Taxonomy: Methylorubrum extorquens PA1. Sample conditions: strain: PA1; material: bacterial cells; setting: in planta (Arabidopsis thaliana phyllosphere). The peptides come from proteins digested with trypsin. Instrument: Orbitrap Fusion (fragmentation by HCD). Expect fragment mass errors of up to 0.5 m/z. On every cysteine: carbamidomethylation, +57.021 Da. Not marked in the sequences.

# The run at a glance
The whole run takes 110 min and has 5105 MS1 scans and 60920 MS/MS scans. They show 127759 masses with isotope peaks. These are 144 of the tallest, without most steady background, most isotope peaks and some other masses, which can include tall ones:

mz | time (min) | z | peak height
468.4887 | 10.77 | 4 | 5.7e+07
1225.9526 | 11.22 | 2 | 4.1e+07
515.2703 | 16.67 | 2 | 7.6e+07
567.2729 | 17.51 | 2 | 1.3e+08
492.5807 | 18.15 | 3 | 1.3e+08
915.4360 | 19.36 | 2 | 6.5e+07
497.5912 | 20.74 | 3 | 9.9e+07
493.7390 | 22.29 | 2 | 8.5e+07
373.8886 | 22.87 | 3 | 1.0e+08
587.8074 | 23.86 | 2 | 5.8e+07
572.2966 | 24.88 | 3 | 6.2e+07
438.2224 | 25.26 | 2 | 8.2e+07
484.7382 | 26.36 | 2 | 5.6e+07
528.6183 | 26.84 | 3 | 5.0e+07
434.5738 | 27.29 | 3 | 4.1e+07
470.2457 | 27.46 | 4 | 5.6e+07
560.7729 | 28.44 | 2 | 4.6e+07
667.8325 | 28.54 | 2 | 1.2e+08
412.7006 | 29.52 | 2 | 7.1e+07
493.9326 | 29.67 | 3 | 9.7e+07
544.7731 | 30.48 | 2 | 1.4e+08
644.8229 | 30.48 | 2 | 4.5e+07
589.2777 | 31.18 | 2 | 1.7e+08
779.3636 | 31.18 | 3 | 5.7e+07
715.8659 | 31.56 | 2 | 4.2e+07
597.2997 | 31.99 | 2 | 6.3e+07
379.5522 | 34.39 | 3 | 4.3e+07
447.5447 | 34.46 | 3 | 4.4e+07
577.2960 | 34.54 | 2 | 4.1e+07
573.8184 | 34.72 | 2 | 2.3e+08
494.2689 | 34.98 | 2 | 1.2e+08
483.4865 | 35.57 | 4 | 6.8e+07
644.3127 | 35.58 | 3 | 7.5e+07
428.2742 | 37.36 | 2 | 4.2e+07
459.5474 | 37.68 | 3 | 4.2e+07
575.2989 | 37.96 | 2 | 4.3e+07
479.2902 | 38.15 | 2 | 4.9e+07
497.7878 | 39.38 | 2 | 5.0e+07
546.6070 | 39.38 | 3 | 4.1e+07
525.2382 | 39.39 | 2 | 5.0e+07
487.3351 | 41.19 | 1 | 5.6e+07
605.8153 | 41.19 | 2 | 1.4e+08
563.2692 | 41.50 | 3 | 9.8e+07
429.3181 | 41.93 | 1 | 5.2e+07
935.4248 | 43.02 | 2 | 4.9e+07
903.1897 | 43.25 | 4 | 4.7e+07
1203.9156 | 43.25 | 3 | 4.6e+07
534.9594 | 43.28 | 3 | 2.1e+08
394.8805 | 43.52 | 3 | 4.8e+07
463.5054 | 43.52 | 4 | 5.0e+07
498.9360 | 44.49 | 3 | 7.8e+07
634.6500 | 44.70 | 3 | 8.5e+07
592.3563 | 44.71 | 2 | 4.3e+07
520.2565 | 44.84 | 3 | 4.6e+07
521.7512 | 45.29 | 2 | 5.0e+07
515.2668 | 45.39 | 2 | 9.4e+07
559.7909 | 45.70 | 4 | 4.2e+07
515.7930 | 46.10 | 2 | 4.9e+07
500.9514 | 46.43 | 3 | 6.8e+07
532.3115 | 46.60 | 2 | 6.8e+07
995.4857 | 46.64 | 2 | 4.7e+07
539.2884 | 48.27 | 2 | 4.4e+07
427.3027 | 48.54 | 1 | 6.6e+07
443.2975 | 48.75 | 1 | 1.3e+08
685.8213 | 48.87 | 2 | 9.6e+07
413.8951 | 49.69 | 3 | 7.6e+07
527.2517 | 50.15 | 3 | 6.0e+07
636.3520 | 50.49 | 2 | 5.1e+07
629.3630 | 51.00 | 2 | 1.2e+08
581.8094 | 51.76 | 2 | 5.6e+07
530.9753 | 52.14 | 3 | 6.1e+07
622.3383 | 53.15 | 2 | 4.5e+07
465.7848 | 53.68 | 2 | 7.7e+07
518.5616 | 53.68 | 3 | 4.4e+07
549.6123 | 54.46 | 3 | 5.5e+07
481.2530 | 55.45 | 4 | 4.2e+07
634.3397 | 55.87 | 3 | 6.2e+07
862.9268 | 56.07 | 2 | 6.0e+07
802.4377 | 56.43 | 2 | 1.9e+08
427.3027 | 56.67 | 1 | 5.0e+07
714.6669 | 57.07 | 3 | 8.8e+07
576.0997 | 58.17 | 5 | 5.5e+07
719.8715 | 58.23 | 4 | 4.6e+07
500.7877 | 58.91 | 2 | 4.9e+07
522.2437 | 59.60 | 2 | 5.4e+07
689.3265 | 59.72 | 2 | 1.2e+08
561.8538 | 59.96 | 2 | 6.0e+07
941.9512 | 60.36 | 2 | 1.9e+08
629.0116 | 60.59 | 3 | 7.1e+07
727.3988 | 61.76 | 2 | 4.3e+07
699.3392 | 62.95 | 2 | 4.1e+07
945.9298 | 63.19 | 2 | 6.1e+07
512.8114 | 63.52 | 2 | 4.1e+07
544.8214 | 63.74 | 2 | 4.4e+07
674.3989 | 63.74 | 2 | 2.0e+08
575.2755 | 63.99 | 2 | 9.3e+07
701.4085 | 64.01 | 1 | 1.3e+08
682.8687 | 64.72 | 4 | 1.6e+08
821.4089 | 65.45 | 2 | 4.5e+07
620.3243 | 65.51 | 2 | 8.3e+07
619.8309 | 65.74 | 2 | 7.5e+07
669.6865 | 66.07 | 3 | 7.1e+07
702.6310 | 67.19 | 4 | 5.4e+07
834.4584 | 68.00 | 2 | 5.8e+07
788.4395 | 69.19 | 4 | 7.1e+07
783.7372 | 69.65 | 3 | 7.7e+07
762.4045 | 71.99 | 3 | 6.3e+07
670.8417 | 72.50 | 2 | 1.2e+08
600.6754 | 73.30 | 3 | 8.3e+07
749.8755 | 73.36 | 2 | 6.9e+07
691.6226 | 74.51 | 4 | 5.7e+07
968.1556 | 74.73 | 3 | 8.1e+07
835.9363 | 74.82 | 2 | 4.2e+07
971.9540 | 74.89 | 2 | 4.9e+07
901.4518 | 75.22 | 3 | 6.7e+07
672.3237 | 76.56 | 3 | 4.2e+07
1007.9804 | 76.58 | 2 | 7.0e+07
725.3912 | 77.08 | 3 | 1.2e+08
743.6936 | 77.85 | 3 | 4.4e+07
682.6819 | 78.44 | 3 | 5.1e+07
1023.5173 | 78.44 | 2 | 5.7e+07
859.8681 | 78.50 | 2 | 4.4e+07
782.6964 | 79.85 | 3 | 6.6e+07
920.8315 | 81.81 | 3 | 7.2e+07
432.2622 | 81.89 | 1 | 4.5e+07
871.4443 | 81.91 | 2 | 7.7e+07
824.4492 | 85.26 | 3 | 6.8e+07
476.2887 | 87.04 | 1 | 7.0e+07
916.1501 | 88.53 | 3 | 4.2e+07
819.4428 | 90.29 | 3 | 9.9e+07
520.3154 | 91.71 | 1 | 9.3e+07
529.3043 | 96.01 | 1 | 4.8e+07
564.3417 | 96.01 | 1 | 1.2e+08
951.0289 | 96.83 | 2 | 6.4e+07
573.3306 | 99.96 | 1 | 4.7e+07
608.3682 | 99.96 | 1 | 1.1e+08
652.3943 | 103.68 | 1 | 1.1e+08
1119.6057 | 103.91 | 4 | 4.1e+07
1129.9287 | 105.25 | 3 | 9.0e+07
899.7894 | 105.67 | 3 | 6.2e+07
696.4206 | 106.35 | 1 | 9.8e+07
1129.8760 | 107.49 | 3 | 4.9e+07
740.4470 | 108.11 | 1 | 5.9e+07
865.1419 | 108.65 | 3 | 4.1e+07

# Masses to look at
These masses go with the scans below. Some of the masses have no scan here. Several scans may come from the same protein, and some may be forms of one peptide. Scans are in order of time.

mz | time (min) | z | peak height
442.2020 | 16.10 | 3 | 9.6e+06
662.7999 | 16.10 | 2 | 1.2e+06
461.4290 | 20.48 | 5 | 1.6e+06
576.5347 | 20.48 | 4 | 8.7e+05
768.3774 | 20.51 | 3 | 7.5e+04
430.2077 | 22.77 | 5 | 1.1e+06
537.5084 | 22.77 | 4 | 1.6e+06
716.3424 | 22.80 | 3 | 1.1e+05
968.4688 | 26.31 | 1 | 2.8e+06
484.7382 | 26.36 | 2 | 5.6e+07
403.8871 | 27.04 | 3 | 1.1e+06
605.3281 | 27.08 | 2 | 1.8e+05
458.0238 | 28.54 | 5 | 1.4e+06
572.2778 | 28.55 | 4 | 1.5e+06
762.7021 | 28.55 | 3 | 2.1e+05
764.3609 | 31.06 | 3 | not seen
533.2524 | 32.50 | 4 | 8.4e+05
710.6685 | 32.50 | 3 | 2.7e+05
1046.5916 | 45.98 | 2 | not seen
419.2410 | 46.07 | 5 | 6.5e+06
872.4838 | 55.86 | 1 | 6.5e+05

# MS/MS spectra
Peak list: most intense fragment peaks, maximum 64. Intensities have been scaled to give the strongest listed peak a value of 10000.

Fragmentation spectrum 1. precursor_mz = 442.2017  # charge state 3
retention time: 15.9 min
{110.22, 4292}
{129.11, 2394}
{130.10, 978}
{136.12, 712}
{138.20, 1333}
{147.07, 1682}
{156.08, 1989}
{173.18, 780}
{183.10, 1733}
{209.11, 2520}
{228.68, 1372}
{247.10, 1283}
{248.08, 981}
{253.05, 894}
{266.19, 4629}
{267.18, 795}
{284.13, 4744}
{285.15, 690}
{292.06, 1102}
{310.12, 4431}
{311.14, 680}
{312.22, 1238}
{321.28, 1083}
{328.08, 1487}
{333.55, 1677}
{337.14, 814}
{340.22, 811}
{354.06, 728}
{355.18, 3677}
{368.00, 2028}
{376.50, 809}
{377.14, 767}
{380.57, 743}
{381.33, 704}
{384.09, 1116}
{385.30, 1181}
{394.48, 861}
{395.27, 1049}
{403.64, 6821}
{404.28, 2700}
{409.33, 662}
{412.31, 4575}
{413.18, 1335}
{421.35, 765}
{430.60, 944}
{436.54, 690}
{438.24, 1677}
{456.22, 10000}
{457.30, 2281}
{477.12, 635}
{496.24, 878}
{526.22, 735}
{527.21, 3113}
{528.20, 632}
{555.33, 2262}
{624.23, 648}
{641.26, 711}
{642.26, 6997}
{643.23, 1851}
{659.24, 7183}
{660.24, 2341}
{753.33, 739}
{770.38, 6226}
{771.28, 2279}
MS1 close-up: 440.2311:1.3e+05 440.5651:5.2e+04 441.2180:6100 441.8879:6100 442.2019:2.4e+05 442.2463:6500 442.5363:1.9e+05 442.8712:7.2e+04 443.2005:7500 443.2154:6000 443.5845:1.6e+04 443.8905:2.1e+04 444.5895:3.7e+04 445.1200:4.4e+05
Assigned peaks: y1 = 147.07, y2 = 284.13, y3 = 355.18, y4 = 456.22, y5 = 555.33, y9^2 = 526.22, b4 = 527.21, b5 = 642.26, b6 = 770.38, y1-H2O = 129.11, y2-H2O = 266.19, y4-H2O = 438.24, b5-H2O = 624.23, b6-NH3 = 753.33, a2 = 247.10, a3 = 384.09, y4^2 or y6^3 = 228.68, H immonium = 110.22, Y immonium = 136.12, b4 iso1 = 528.20, b5 iso1 = 643.23, b6 iso1 = 771.28
Suggested sequence: [Gln->pyro-Glu]-QYHDDQVTAHK
Confidence in the match: 0.99
Source protein: DUF305 domain-containing protein (BK022_13360, A0A1S1P4R1, Methylorubrum extorquens)

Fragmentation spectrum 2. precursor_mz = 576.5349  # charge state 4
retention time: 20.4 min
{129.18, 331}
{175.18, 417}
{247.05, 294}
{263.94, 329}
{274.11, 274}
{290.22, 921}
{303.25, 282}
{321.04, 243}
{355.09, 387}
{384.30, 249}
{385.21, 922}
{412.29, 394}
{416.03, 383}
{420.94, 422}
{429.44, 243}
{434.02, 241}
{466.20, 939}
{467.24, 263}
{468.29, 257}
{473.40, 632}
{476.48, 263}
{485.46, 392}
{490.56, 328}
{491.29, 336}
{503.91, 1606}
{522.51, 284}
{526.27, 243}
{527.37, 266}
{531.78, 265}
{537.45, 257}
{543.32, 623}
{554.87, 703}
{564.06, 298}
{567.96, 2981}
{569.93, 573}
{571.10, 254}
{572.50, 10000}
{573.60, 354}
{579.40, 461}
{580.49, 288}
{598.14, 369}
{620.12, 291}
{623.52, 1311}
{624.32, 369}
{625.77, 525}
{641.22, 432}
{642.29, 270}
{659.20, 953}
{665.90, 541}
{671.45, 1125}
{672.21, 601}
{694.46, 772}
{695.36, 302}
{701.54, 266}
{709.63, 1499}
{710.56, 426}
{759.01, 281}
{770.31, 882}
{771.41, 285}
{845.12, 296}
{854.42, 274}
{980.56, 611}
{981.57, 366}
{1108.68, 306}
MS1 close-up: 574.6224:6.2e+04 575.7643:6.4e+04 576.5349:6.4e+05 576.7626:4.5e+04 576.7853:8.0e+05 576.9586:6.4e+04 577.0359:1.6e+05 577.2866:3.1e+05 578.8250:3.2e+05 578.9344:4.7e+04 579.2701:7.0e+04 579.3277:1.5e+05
Assigned peaks: y1 = 175.18, y2 = 303.25, y3 = 466.20, y4 = 579.40, y4^2 = 290.22, y5 = 694.46, y8 = 980.56, y9 = 1108.68, y9^2 = 554.87, y10^2 = 623.52, y12^2 = 709.63, y13^2 = 759.01, y17^3 = 671.45, b13^3 = 503.91, b2-H2O = 274.11, b4-H2O = 526.27, b5-H2O = 641.22, b6-NH3 = 770.31, b6-H2O^2 = 385.21, b5 or y11^2 = 659.20, prec-H2O^4 = 572.50, y3 iso1 = 467.24, y5 iso1 = 695.36, b6-NH3 iso1 = 771.41, y8 iso1 = 981.57
Suggested sequence: QYHDDQVTAHKNATDLYKR
Confidence in the match: 0.99
Source protein: DUF305 domain-containing protein (BK022_13360, A0A1S1P4R1, Methylorubrum extorquens)

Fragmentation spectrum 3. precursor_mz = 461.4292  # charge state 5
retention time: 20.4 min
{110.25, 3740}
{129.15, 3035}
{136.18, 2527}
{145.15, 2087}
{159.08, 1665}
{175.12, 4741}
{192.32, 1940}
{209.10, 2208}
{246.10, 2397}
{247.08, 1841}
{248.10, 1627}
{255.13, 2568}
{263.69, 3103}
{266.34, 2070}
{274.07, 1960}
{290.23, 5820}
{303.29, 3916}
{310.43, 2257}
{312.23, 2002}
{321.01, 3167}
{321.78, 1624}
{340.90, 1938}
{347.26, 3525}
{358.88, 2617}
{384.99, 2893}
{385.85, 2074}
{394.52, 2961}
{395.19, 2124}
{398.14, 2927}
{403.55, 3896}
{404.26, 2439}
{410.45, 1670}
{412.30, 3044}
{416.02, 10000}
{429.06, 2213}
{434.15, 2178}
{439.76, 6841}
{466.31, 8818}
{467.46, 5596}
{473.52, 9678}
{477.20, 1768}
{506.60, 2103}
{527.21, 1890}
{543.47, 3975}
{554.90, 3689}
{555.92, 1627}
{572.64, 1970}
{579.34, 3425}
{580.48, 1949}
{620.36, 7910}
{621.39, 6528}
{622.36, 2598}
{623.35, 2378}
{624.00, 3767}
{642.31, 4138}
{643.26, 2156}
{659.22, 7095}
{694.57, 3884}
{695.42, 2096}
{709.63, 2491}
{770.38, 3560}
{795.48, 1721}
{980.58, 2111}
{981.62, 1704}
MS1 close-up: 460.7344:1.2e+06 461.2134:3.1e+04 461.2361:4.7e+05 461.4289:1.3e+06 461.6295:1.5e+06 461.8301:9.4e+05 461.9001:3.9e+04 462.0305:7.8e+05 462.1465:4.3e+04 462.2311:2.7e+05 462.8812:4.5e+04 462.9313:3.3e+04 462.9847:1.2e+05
Same neutral mass as scan 2, at another charge and at about the same time. The peaks in common include scan 2's y2, y3, y4, y4^2, y5, y8, y9^2 and y12^2.
Assigned peaks: y1 = 175.12, y2 = 303.29, y3 = 466.31, y4 = 579.34, y4^2 = 290.23, y5 = 694.57, y6 = 795.48, y8 = 980.58, y9^2 = 554.90, y10^3 = 416.02, y11^3 = 439.76, y12^2 = 709.63, y12^3 = 473.52, y13^3 = 506.60, b3 = 429.06, b5 = 659.22, b2-H2O = 274.07, b4-NH3 = 527.21, H immonium = 110.25, Y immonium = 136.18, y5 iso1 = 695.42
Suggested sequence: QYHDDQVTAHKNATDLYKR
Confidence in the match: 0.99
Source protein: DUF305 domain-containing protein (BK022_13360, A0A1S1P4R1, Methylorubrum extorquens)

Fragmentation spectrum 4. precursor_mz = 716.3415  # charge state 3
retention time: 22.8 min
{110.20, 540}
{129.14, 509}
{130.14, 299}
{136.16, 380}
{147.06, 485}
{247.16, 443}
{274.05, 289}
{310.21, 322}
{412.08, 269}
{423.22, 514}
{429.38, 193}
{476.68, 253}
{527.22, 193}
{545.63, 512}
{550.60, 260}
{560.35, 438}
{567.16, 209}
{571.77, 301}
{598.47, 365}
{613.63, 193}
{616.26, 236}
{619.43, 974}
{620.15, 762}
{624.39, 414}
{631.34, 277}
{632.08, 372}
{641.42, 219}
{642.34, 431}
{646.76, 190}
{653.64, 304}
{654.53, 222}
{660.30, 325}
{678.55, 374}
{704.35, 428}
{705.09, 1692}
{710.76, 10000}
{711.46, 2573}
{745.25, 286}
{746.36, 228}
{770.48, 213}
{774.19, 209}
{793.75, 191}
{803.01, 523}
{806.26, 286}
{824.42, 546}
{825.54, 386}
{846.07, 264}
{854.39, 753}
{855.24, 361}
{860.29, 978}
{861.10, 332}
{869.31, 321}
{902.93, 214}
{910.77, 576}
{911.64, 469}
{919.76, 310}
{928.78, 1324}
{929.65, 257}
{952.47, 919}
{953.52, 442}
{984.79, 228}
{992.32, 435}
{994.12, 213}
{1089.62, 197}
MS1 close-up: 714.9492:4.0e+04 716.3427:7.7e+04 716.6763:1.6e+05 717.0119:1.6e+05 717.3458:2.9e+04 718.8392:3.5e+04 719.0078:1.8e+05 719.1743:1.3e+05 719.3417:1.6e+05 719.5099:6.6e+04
Against scan 3, this peptide measures about 156.11 Da lighter. Shifted by that mass, divided by the ion's charge: that scan's y2 to 147.06 (y1 here), y3 to 310.21 (y2 here), y4 to 423.22 (y3 here), y8 to 824.42 (y7 here), y9^2 to 476.68 (y8^2 here).
Assigned peaks: y1 = 147.06, y2 = 310.21, y3 = 423.22, y7 = 824.42, y8 = 952.47, y8^2 = 476.68, y9 = 1089.62, y15^2 = 860.29, y16^2 = 928.78, y16^3 = 619.43, b2-H2O = 274.05, b7-NH3 = 869.31, Y immonium = 136.16, y8 iso1 = 953.52
Suggested sequence: QYHDDQVTAHKNATDLYK
Confidence in the match: 0.99
Source protein: DUF305 domain-containing protein (BK022_13360, A0A1S1P4R1, Methylorubrum extorquens)

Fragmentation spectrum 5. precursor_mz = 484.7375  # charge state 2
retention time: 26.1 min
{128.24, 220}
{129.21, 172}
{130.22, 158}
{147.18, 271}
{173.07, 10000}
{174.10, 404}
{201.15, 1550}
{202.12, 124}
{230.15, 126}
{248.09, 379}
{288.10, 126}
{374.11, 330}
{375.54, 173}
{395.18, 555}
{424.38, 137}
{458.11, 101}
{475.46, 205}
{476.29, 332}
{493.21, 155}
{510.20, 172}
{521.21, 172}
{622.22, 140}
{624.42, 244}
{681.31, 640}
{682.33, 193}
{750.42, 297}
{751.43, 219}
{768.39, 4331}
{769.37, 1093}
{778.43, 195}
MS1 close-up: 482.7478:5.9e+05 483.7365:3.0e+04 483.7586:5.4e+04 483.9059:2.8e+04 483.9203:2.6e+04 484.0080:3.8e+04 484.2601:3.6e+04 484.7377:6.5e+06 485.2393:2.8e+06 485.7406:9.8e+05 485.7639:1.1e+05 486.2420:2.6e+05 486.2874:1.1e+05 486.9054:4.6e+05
Assigned peaks: y1 = 147.18, y2 = 248.09, y3 = 395.18, y5 = 624.42, y6 = 681.31, y7 = 768.39, b2 = 201.15, y7-H2O = 750.42, a2 = 173.07, y6 iso1 = 682.33, y7 iso1 = 769.37
Suggested sequence: SLSGNDFTK
Confidence in the match: 0.99
Source protein: DUF305 domain-containing protein (BK022_13360, A0A1S1P4R1, Methylorubrum extorquens)

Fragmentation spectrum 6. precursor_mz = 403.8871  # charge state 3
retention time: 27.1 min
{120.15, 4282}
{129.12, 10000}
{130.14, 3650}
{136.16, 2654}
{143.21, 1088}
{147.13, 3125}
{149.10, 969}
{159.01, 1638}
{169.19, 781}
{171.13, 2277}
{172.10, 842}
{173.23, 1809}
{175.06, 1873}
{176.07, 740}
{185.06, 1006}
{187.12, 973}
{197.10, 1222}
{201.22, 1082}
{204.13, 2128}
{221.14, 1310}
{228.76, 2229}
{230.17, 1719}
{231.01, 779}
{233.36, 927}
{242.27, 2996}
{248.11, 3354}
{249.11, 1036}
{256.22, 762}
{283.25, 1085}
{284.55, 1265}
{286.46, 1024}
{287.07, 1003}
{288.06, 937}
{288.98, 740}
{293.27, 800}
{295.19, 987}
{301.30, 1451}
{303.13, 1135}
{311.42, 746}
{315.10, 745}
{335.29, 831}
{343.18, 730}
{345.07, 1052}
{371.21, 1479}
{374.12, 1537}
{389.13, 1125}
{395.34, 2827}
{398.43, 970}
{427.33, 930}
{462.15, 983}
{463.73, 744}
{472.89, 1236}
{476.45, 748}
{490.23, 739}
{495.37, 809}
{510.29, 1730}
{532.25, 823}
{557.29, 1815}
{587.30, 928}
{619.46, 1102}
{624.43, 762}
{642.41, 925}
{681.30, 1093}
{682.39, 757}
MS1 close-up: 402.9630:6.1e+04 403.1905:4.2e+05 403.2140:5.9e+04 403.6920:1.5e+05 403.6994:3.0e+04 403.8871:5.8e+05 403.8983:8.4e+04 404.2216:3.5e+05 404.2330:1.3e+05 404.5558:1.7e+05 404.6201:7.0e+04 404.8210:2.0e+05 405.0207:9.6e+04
Against scan 5, the neutral mass is about 241.18 Da heavier. Shared peaks include that scan's y1, y2, y3, y5 and y6.
Assigned peaks: y1 = 147.13, y2 = 248.11, y3 = 395.34, y4 = 510.29, y5 = 624.43, y6 = 681.30, b2 = 242.27, b10^2 = 532.25, y1-H2O = 129.12, a3 = 301.30, F immonium = 120.15
Suggested sequence: LKSLSGNDFTK
Confidence in the match: 0.95
Source protein: DUF305 domain-containing protein (BK022_13360, A0A1S1P4R1, Methylorubrum extorquens)

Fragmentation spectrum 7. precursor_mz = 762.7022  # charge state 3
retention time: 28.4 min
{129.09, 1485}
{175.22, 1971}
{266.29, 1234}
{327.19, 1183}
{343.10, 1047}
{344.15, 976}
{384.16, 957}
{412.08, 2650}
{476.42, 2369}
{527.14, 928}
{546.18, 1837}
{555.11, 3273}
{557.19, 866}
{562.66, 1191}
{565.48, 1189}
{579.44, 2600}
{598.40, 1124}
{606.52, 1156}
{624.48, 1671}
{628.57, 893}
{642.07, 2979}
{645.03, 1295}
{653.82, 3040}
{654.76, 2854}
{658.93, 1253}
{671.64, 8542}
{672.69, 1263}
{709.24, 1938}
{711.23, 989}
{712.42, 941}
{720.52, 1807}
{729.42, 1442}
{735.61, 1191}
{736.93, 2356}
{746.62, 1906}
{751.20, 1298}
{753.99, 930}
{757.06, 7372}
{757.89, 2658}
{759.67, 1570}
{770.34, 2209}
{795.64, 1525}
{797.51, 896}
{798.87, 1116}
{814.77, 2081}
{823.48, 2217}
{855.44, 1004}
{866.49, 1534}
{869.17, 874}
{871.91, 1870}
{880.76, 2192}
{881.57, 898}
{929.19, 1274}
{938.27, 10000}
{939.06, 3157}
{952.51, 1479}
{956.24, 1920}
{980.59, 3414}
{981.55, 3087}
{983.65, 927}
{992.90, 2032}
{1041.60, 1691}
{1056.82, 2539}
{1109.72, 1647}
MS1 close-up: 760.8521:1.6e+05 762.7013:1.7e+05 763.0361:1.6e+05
Relative to scan 3, this peptide measures about 17.02 Da lighter. Recurring here: that scan's y1, y4, y6, y8 and y9^2.
Assigned peaks: y1 = 175.22, y4 = 579.44, y6 = 795.64, y7 = 866.49, y8 = 980.59, y9^2 = 555.11, y11^2 = 658.93, y15^2 = 880.76, y16^2 = 938.27, y17^3 = 671.64, b6 = 770.34, b9 = 1041.60, b11^2 = 653.82, b13^2 = 746.62, b18^2 = 1056.82, b11-H2O^2 = 645.03, b17-H2O^2 = 983.65, a3 = 384.16, prec-H2O^3 = 757.06
Suggested sequence: [Gln->pyro-Glu]-QYHDDQVTAHKNATDLYKR
Confidence in the match: 0.99
Source protein: DUF305 domain-containing protein (BK022_13360, A0A1S1P4R1, Methylorubrum extorquens)

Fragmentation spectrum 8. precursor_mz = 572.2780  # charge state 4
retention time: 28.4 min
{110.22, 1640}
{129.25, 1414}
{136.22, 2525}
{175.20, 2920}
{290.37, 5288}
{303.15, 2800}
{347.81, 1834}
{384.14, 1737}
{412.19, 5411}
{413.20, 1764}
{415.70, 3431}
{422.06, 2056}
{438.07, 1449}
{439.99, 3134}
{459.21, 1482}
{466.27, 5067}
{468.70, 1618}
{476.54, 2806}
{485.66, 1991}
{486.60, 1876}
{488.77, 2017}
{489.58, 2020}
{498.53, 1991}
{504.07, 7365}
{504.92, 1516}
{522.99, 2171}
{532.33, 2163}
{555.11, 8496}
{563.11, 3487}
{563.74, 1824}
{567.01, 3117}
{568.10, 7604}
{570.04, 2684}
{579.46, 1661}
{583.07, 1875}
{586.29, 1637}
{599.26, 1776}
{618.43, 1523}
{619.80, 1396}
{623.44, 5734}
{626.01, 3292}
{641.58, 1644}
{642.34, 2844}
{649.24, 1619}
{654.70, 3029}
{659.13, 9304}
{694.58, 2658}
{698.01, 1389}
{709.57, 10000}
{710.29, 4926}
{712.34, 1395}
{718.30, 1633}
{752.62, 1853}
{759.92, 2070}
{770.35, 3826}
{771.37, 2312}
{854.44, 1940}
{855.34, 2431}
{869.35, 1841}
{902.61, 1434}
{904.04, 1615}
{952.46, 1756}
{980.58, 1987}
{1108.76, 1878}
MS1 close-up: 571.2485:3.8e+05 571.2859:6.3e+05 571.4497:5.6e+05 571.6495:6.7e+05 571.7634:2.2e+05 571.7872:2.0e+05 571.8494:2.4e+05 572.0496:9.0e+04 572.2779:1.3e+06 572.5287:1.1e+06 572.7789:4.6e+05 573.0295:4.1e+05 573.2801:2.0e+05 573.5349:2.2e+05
The same neutral mass as scan 7, at another charge and at about the same time. The peaks in common include that scan's b6, y1, y4, y8, y9^2 and y11^2.
Assigned peaks: y1 = 175.20, y2 = 303.15, y3 = 466.27, y4 = 579.46, y4^2 = 290.37, y5 = 694.58, y5^2 = 347.81, y8 = 980.58, y9 = 1108.76, y9^2 = 555.11, y10^2 = 623.44, y11^2 = 659.13, y11^3 = 439.99, y12^2 = 709.57, y16^3 = 626.01, b3 = 412.19, b5 = 642.34, b6 = 770.35, b7 = 869.35, b15^2 = 854.44, b8-H2O = 952.46, a3 = 384.14, prec-H2O^4 = 568.10, H immonium = 110.22, Y immonium = 136.22, b3 iso1 = 413.20, b6 iso1 = 771.37
Suggested sequence: [Gln->pyro-Glu]-QYHDDQVTAHKNATDLYKR
Confidence in the match: 0.99
Source protein: DUF305 domain-containing protein (BK022_13360, A0A1S1P4R1, Methylorubrum extorquens)

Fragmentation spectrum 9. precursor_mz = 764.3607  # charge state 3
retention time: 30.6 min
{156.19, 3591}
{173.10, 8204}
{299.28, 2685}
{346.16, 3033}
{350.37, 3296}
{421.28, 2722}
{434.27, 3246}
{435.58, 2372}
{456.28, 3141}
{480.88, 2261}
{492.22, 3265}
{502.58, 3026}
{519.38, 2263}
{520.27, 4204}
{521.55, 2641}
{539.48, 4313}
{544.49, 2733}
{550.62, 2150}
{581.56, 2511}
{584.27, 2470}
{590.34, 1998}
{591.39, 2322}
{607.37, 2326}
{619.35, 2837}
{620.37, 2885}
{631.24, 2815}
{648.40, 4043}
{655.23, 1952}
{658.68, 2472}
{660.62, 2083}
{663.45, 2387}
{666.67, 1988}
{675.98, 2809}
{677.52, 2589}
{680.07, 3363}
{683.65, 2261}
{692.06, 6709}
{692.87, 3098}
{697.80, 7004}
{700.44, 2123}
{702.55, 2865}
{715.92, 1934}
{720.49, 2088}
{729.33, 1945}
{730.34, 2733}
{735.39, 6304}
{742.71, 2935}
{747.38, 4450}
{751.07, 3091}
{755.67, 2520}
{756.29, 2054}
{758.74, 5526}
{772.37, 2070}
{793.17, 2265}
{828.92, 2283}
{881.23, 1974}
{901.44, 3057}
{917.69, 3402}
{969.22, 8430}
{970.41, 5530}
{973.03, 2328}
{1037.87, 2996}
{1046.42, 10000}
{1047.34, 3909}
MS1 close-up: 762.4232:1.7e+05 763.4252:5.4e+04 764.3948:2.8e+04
Assigned peaks: y4 = 456.28, y10^2 = 607.37, y12^2 = 735.39, y18^2 = 1046.42, y18^3 = 697.80, b13^2 = 747.38, b17^2 = 969.22, b19^3 = 715.92, a2 = 173.10, prec-H2O^3 = 758.74
Suggested sequence: SLSGNDFTKQYHDDQVTAHK
Confidence in the match: 0.80
Source protein: DUF305 domain-containing protein (BK022_13360, A0A1S1P4R1, Methylorubrum extorquens), if the peptide is right

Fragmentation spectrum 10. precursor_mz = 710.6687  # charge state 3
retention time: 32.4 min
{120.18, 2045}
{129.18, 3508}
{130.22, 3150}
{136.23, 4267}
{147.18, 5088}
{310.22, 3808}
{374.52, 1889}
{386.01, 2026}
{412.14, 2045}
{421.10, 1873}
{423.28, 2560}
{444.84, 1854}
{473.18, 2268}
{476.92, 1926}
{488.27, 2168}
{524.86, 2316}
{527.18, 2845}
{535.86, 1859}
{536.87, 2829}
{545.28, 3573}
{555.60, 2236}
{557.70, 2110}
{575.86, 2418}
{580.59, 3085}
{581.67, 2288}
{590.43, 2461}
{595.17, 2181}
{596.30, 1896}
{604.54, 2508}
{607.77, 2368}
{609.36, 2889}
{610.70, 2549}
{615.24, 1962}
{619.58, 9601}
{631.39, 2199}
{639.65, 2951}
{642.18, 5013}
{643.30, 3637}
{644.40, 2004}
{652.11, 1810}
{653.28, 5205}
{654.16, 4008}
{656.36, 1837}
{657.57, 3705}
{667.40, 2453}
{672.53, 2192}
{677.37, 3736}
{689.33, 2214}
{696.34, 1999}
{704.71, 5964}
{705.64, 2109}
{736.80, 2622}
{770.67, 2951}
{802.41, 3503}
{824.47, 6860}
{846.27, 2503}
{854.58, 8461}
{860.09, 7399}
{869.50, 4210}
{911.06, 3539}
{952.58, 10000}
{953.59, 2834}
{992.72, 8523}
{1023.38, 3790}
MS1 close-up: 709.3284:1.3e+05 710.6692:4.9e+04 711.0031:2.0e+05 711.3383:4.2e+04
Relative to scan 4, this peptide measures about 17.02 Da lighter. Shared peaks include that scan's y1, y2, y3, y7, y8, y15^2 and y16^3.
Assigned peaks: y1 = 147.18, y2 = 310.22, y3 = 423.28, y7 = 824.47, y8 = 952.58, y9^2 = 545.28, y11^2 = 631.39, y14^2 = 802.41, y15^2 = 860.09, y16^3 = 619.58, b3 = 412.14, b4 = 527.18, b5 = 642.18, b7 = 869.50, b15^2 = 854.58, b16^2 = 911.06, b17^2 = 992.72, y1-H2O = 129.18, y8^2 or b8-H2O^2 = 476.92, prec-H2O^3 = 704.71, Y immonium = 136.23, y8 iso1 = 953.59
Suggested sequence: [Gln->pyro-Glu]-QYHDDQVTAHKNATDLYK
Confidence in the match: 0.99
Source protein: DUF305 domain-containing protein (BK022_13360, A0A1S1P4R1, Methylorubrum extorquens)

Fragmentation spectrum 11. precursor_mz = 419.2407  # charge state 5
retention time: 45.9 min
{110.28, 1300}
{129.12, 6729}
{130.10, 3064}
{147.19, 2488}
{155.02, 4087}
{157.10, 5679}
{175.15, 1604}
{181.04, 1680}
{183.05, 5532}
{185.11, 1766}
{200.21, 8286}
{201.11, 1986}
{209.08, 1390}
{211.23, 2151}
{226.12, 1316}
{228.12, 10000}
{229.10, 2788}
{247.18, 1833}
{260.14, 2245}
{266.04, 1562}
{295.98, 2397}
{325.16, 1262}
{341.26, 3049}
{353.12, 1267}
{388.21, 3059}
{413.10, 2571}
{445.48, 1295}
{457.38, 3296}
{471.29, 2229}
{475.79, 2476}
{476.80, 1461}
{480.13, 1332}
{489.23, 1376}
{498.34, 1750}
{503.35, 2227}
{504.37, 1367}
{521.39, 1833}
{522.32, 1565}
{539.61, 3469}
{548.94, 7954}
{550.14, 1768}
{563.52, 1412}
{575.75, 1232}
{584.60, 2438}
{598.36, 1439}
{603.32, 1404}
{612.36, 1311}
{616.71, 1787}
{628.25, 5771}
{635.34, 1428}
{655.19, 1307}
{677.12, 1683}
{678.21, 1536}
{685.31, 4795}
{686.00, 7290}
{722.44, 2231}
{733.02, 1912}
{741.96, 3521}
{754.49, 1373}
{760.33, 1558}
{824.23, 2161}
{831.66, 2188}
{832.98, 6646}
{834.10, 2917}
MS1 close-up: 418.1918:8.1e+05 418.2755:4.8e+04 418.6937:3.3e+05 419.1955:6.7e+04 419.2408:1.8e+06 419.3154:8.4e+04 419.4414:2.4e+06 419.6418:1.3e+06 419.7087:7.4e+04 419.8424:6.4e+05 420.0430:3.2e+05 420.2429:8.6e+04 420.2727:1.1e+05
Assigned peaks: y1 = 147.19, y2 = 260.14, y3 = 388.21, y4 = 503.35, y7 = 831.66, y9^2 = 548.94, y10^2 = 584.60, y11^2 = 628.25, y12^2 = 685.31, y12^3 = 457.38, y13^2 = 741.96, b2 = 228.12, b3 = 341.26, y1-H2O = 129.12, y5-H2O = 598.36, b5-H2O = 521.39, a2 = 200.21, H immonium = 110.28
Suggested sequence: LNLPTALDSAHQSKLDKLK
Confidence in the match: 0.99
Source protein: DUF305 domain-containing protein (BK022_13360, A0A1S1P4R1, Methylorubrum extorquens)

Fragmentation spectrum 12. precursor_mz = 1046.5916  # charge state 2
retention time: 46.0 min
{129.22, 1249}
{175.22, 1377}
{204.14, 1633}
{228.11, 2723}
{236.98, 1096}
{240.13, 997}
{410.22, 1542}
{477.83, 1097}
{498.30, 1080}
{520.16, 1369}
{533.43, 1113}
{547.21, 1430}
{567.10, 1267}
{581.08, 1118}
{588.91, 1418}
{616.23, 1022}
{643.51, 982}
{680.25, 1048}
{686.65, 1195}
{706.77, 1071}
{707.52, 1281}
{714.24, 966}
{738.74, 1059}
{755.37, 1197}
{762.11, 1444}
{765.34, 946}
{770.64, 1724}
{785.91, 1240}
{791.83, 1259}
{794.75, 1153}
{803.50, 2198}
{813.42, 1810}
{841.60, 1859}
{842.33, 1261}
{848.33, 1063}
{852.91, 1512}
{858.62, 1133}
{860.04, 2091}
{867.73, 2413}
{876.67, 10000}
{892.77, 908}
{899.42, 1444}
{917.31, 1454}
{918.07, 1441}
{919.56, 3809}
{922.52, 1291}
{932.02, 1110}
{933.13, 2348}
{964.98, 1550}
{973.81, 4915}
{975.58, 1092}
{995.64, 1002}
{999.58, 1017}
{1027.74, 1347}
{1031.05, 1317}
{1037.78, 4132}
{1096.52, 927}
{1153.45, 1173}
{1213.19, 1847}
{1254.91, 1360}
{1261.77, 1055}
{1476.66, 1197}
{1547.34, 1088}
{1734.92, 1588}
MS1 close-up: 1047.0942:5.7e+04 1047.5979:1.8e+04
Assigned peaks: y5 = 616.23, y9 = 1096.52, y11 = 1254.91, y16^2 = 876.67, y17^2 = 933.13, b2 = 228.11, b12 = 1261.77, b14 = 1476.66, b18^2 = 973.81, y1-H2O = 129.22, y7-H2O = 813.42, y16-NH3 = 1734.92, a4 = 410.22, prec-H2O^2 = 1037.78
Suggested sequence: LNLPTALDSAHQSKLDKLK
Confidence in the match: 0.99
Source protein: DUF305 domain-containing protein (BK022_13360, A0A1S1P4R1, Methylorubrum extorquens)

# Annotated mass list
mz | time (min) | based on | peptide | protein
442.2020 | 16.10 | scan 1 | [Gln->pyro-Glu]-QYHDDQVTAHK | DUF305 domain-containing protein (A0A1S1P4R1)
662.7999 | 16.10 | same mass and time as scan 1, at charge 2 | [Gln->pyro-Glu]-QYHDDQVTAHK | DUF305 domain-containing protein (A0A1S1P4R1)
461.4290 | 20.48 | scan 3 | QYHDDQVTAHKNATDLYKR | DUF305 domain-containing protein (A0A1S1P4R1)
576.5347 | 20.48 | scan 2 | QYHDDQVTAHKNATDLYKR | DUF305 domain-containing protein (A0A1S1P4R1)
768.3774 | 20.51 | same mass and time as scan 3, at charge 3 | QYHDDQVTAHKNATDLYKR | DUF305 domain-containing protein (A0A1S1P4R1)
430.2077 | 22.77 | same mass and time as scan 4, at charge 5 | QYHDDQVTAHKNATDLYK | DUF305 domain-containing protein (A0A1S1P4R1)
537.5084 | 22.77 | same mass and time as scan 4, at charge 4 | QYHDDQVTAHKNATDLYK | DUF305 domain-containing protein (A0A1S1P4R1)
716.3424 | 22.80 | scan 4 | QYHDDQVTAHKNATDLYK | DUF305 domain-containing protein (A0A1S1P4R1)
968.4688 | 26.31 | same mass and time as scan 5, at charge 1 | SLSGNDFTK | DUF305 domain-containing protein (A0A1S1P4R1)
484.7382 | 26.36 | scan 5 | SLSGNDFTK | DUF305 domain-containing protein (A0A1S1P4R1)
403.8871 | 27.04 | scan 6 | LKSLSGNDFTK | DUF305 domain-containing protein (A0A1S1P4R1)
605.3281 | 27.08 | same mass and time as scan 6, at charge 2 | LKSLSGNDFTK | DUF305 domain-containing protein (A0A1S1P4R1)
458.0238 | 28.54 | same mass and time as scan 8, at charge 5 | [Gln->pyro-Glu]-QYHDDQVTAHKNATDLYKR | DUF305 domain-containing protein (A0A1S1P4R1)
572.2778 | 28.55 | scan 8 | [Gln->pyro-Glu]-QYHDDQVTAHKNATDLYKR | DUF305 domain-containing protein (A0A1S1P4R1)
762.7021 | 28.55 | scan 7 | [Gln->pyro-Glu]-QYHDDQVTAHKNATDLYKR | DUF305 domain-containing protein (A0A1S1P4R1)
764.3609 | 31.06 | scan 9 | SLSGNDFTKQYHDDQVTAHK (uncertain) | DUF305 domain-containing protein (A0A1S1P4R1), if the peptide is right
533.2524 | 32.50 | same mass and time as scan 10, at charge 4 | [Gln->pyro-Glu]-QYHDDQVTAHKNATDLYK | DUF305 domain-containing protein (A0A1S1P4R1)
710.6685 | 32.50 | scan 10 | [Gln->pyro-Glu]-QYHDDQVTAHKNATDLYK | DUF305 domain-containing protein (A0A1S1P4R1)
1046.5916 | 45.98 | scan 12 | LNLPTALDSAHQSKLDKLK | DUF305 domain-containing protein (A0A1S1P4R1)
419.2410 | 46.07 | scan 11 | LNLPTALDSAHQSKLDKLK | DUF305 domain-containing protein (A0A1S1P4R1)
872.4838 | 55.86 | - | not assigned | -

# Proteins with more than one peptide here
- Scans 1, 2, 3, 4, 5, 6, 7, 8, 10, 11 and 12: 6 peptides of DUF305 domain-containing protein (BK022_13360, A0A1S1P4R1, Methylorubrum extorquens). These scans cover residues 100-146 of its 181 residues. Scan 9 may belong here too.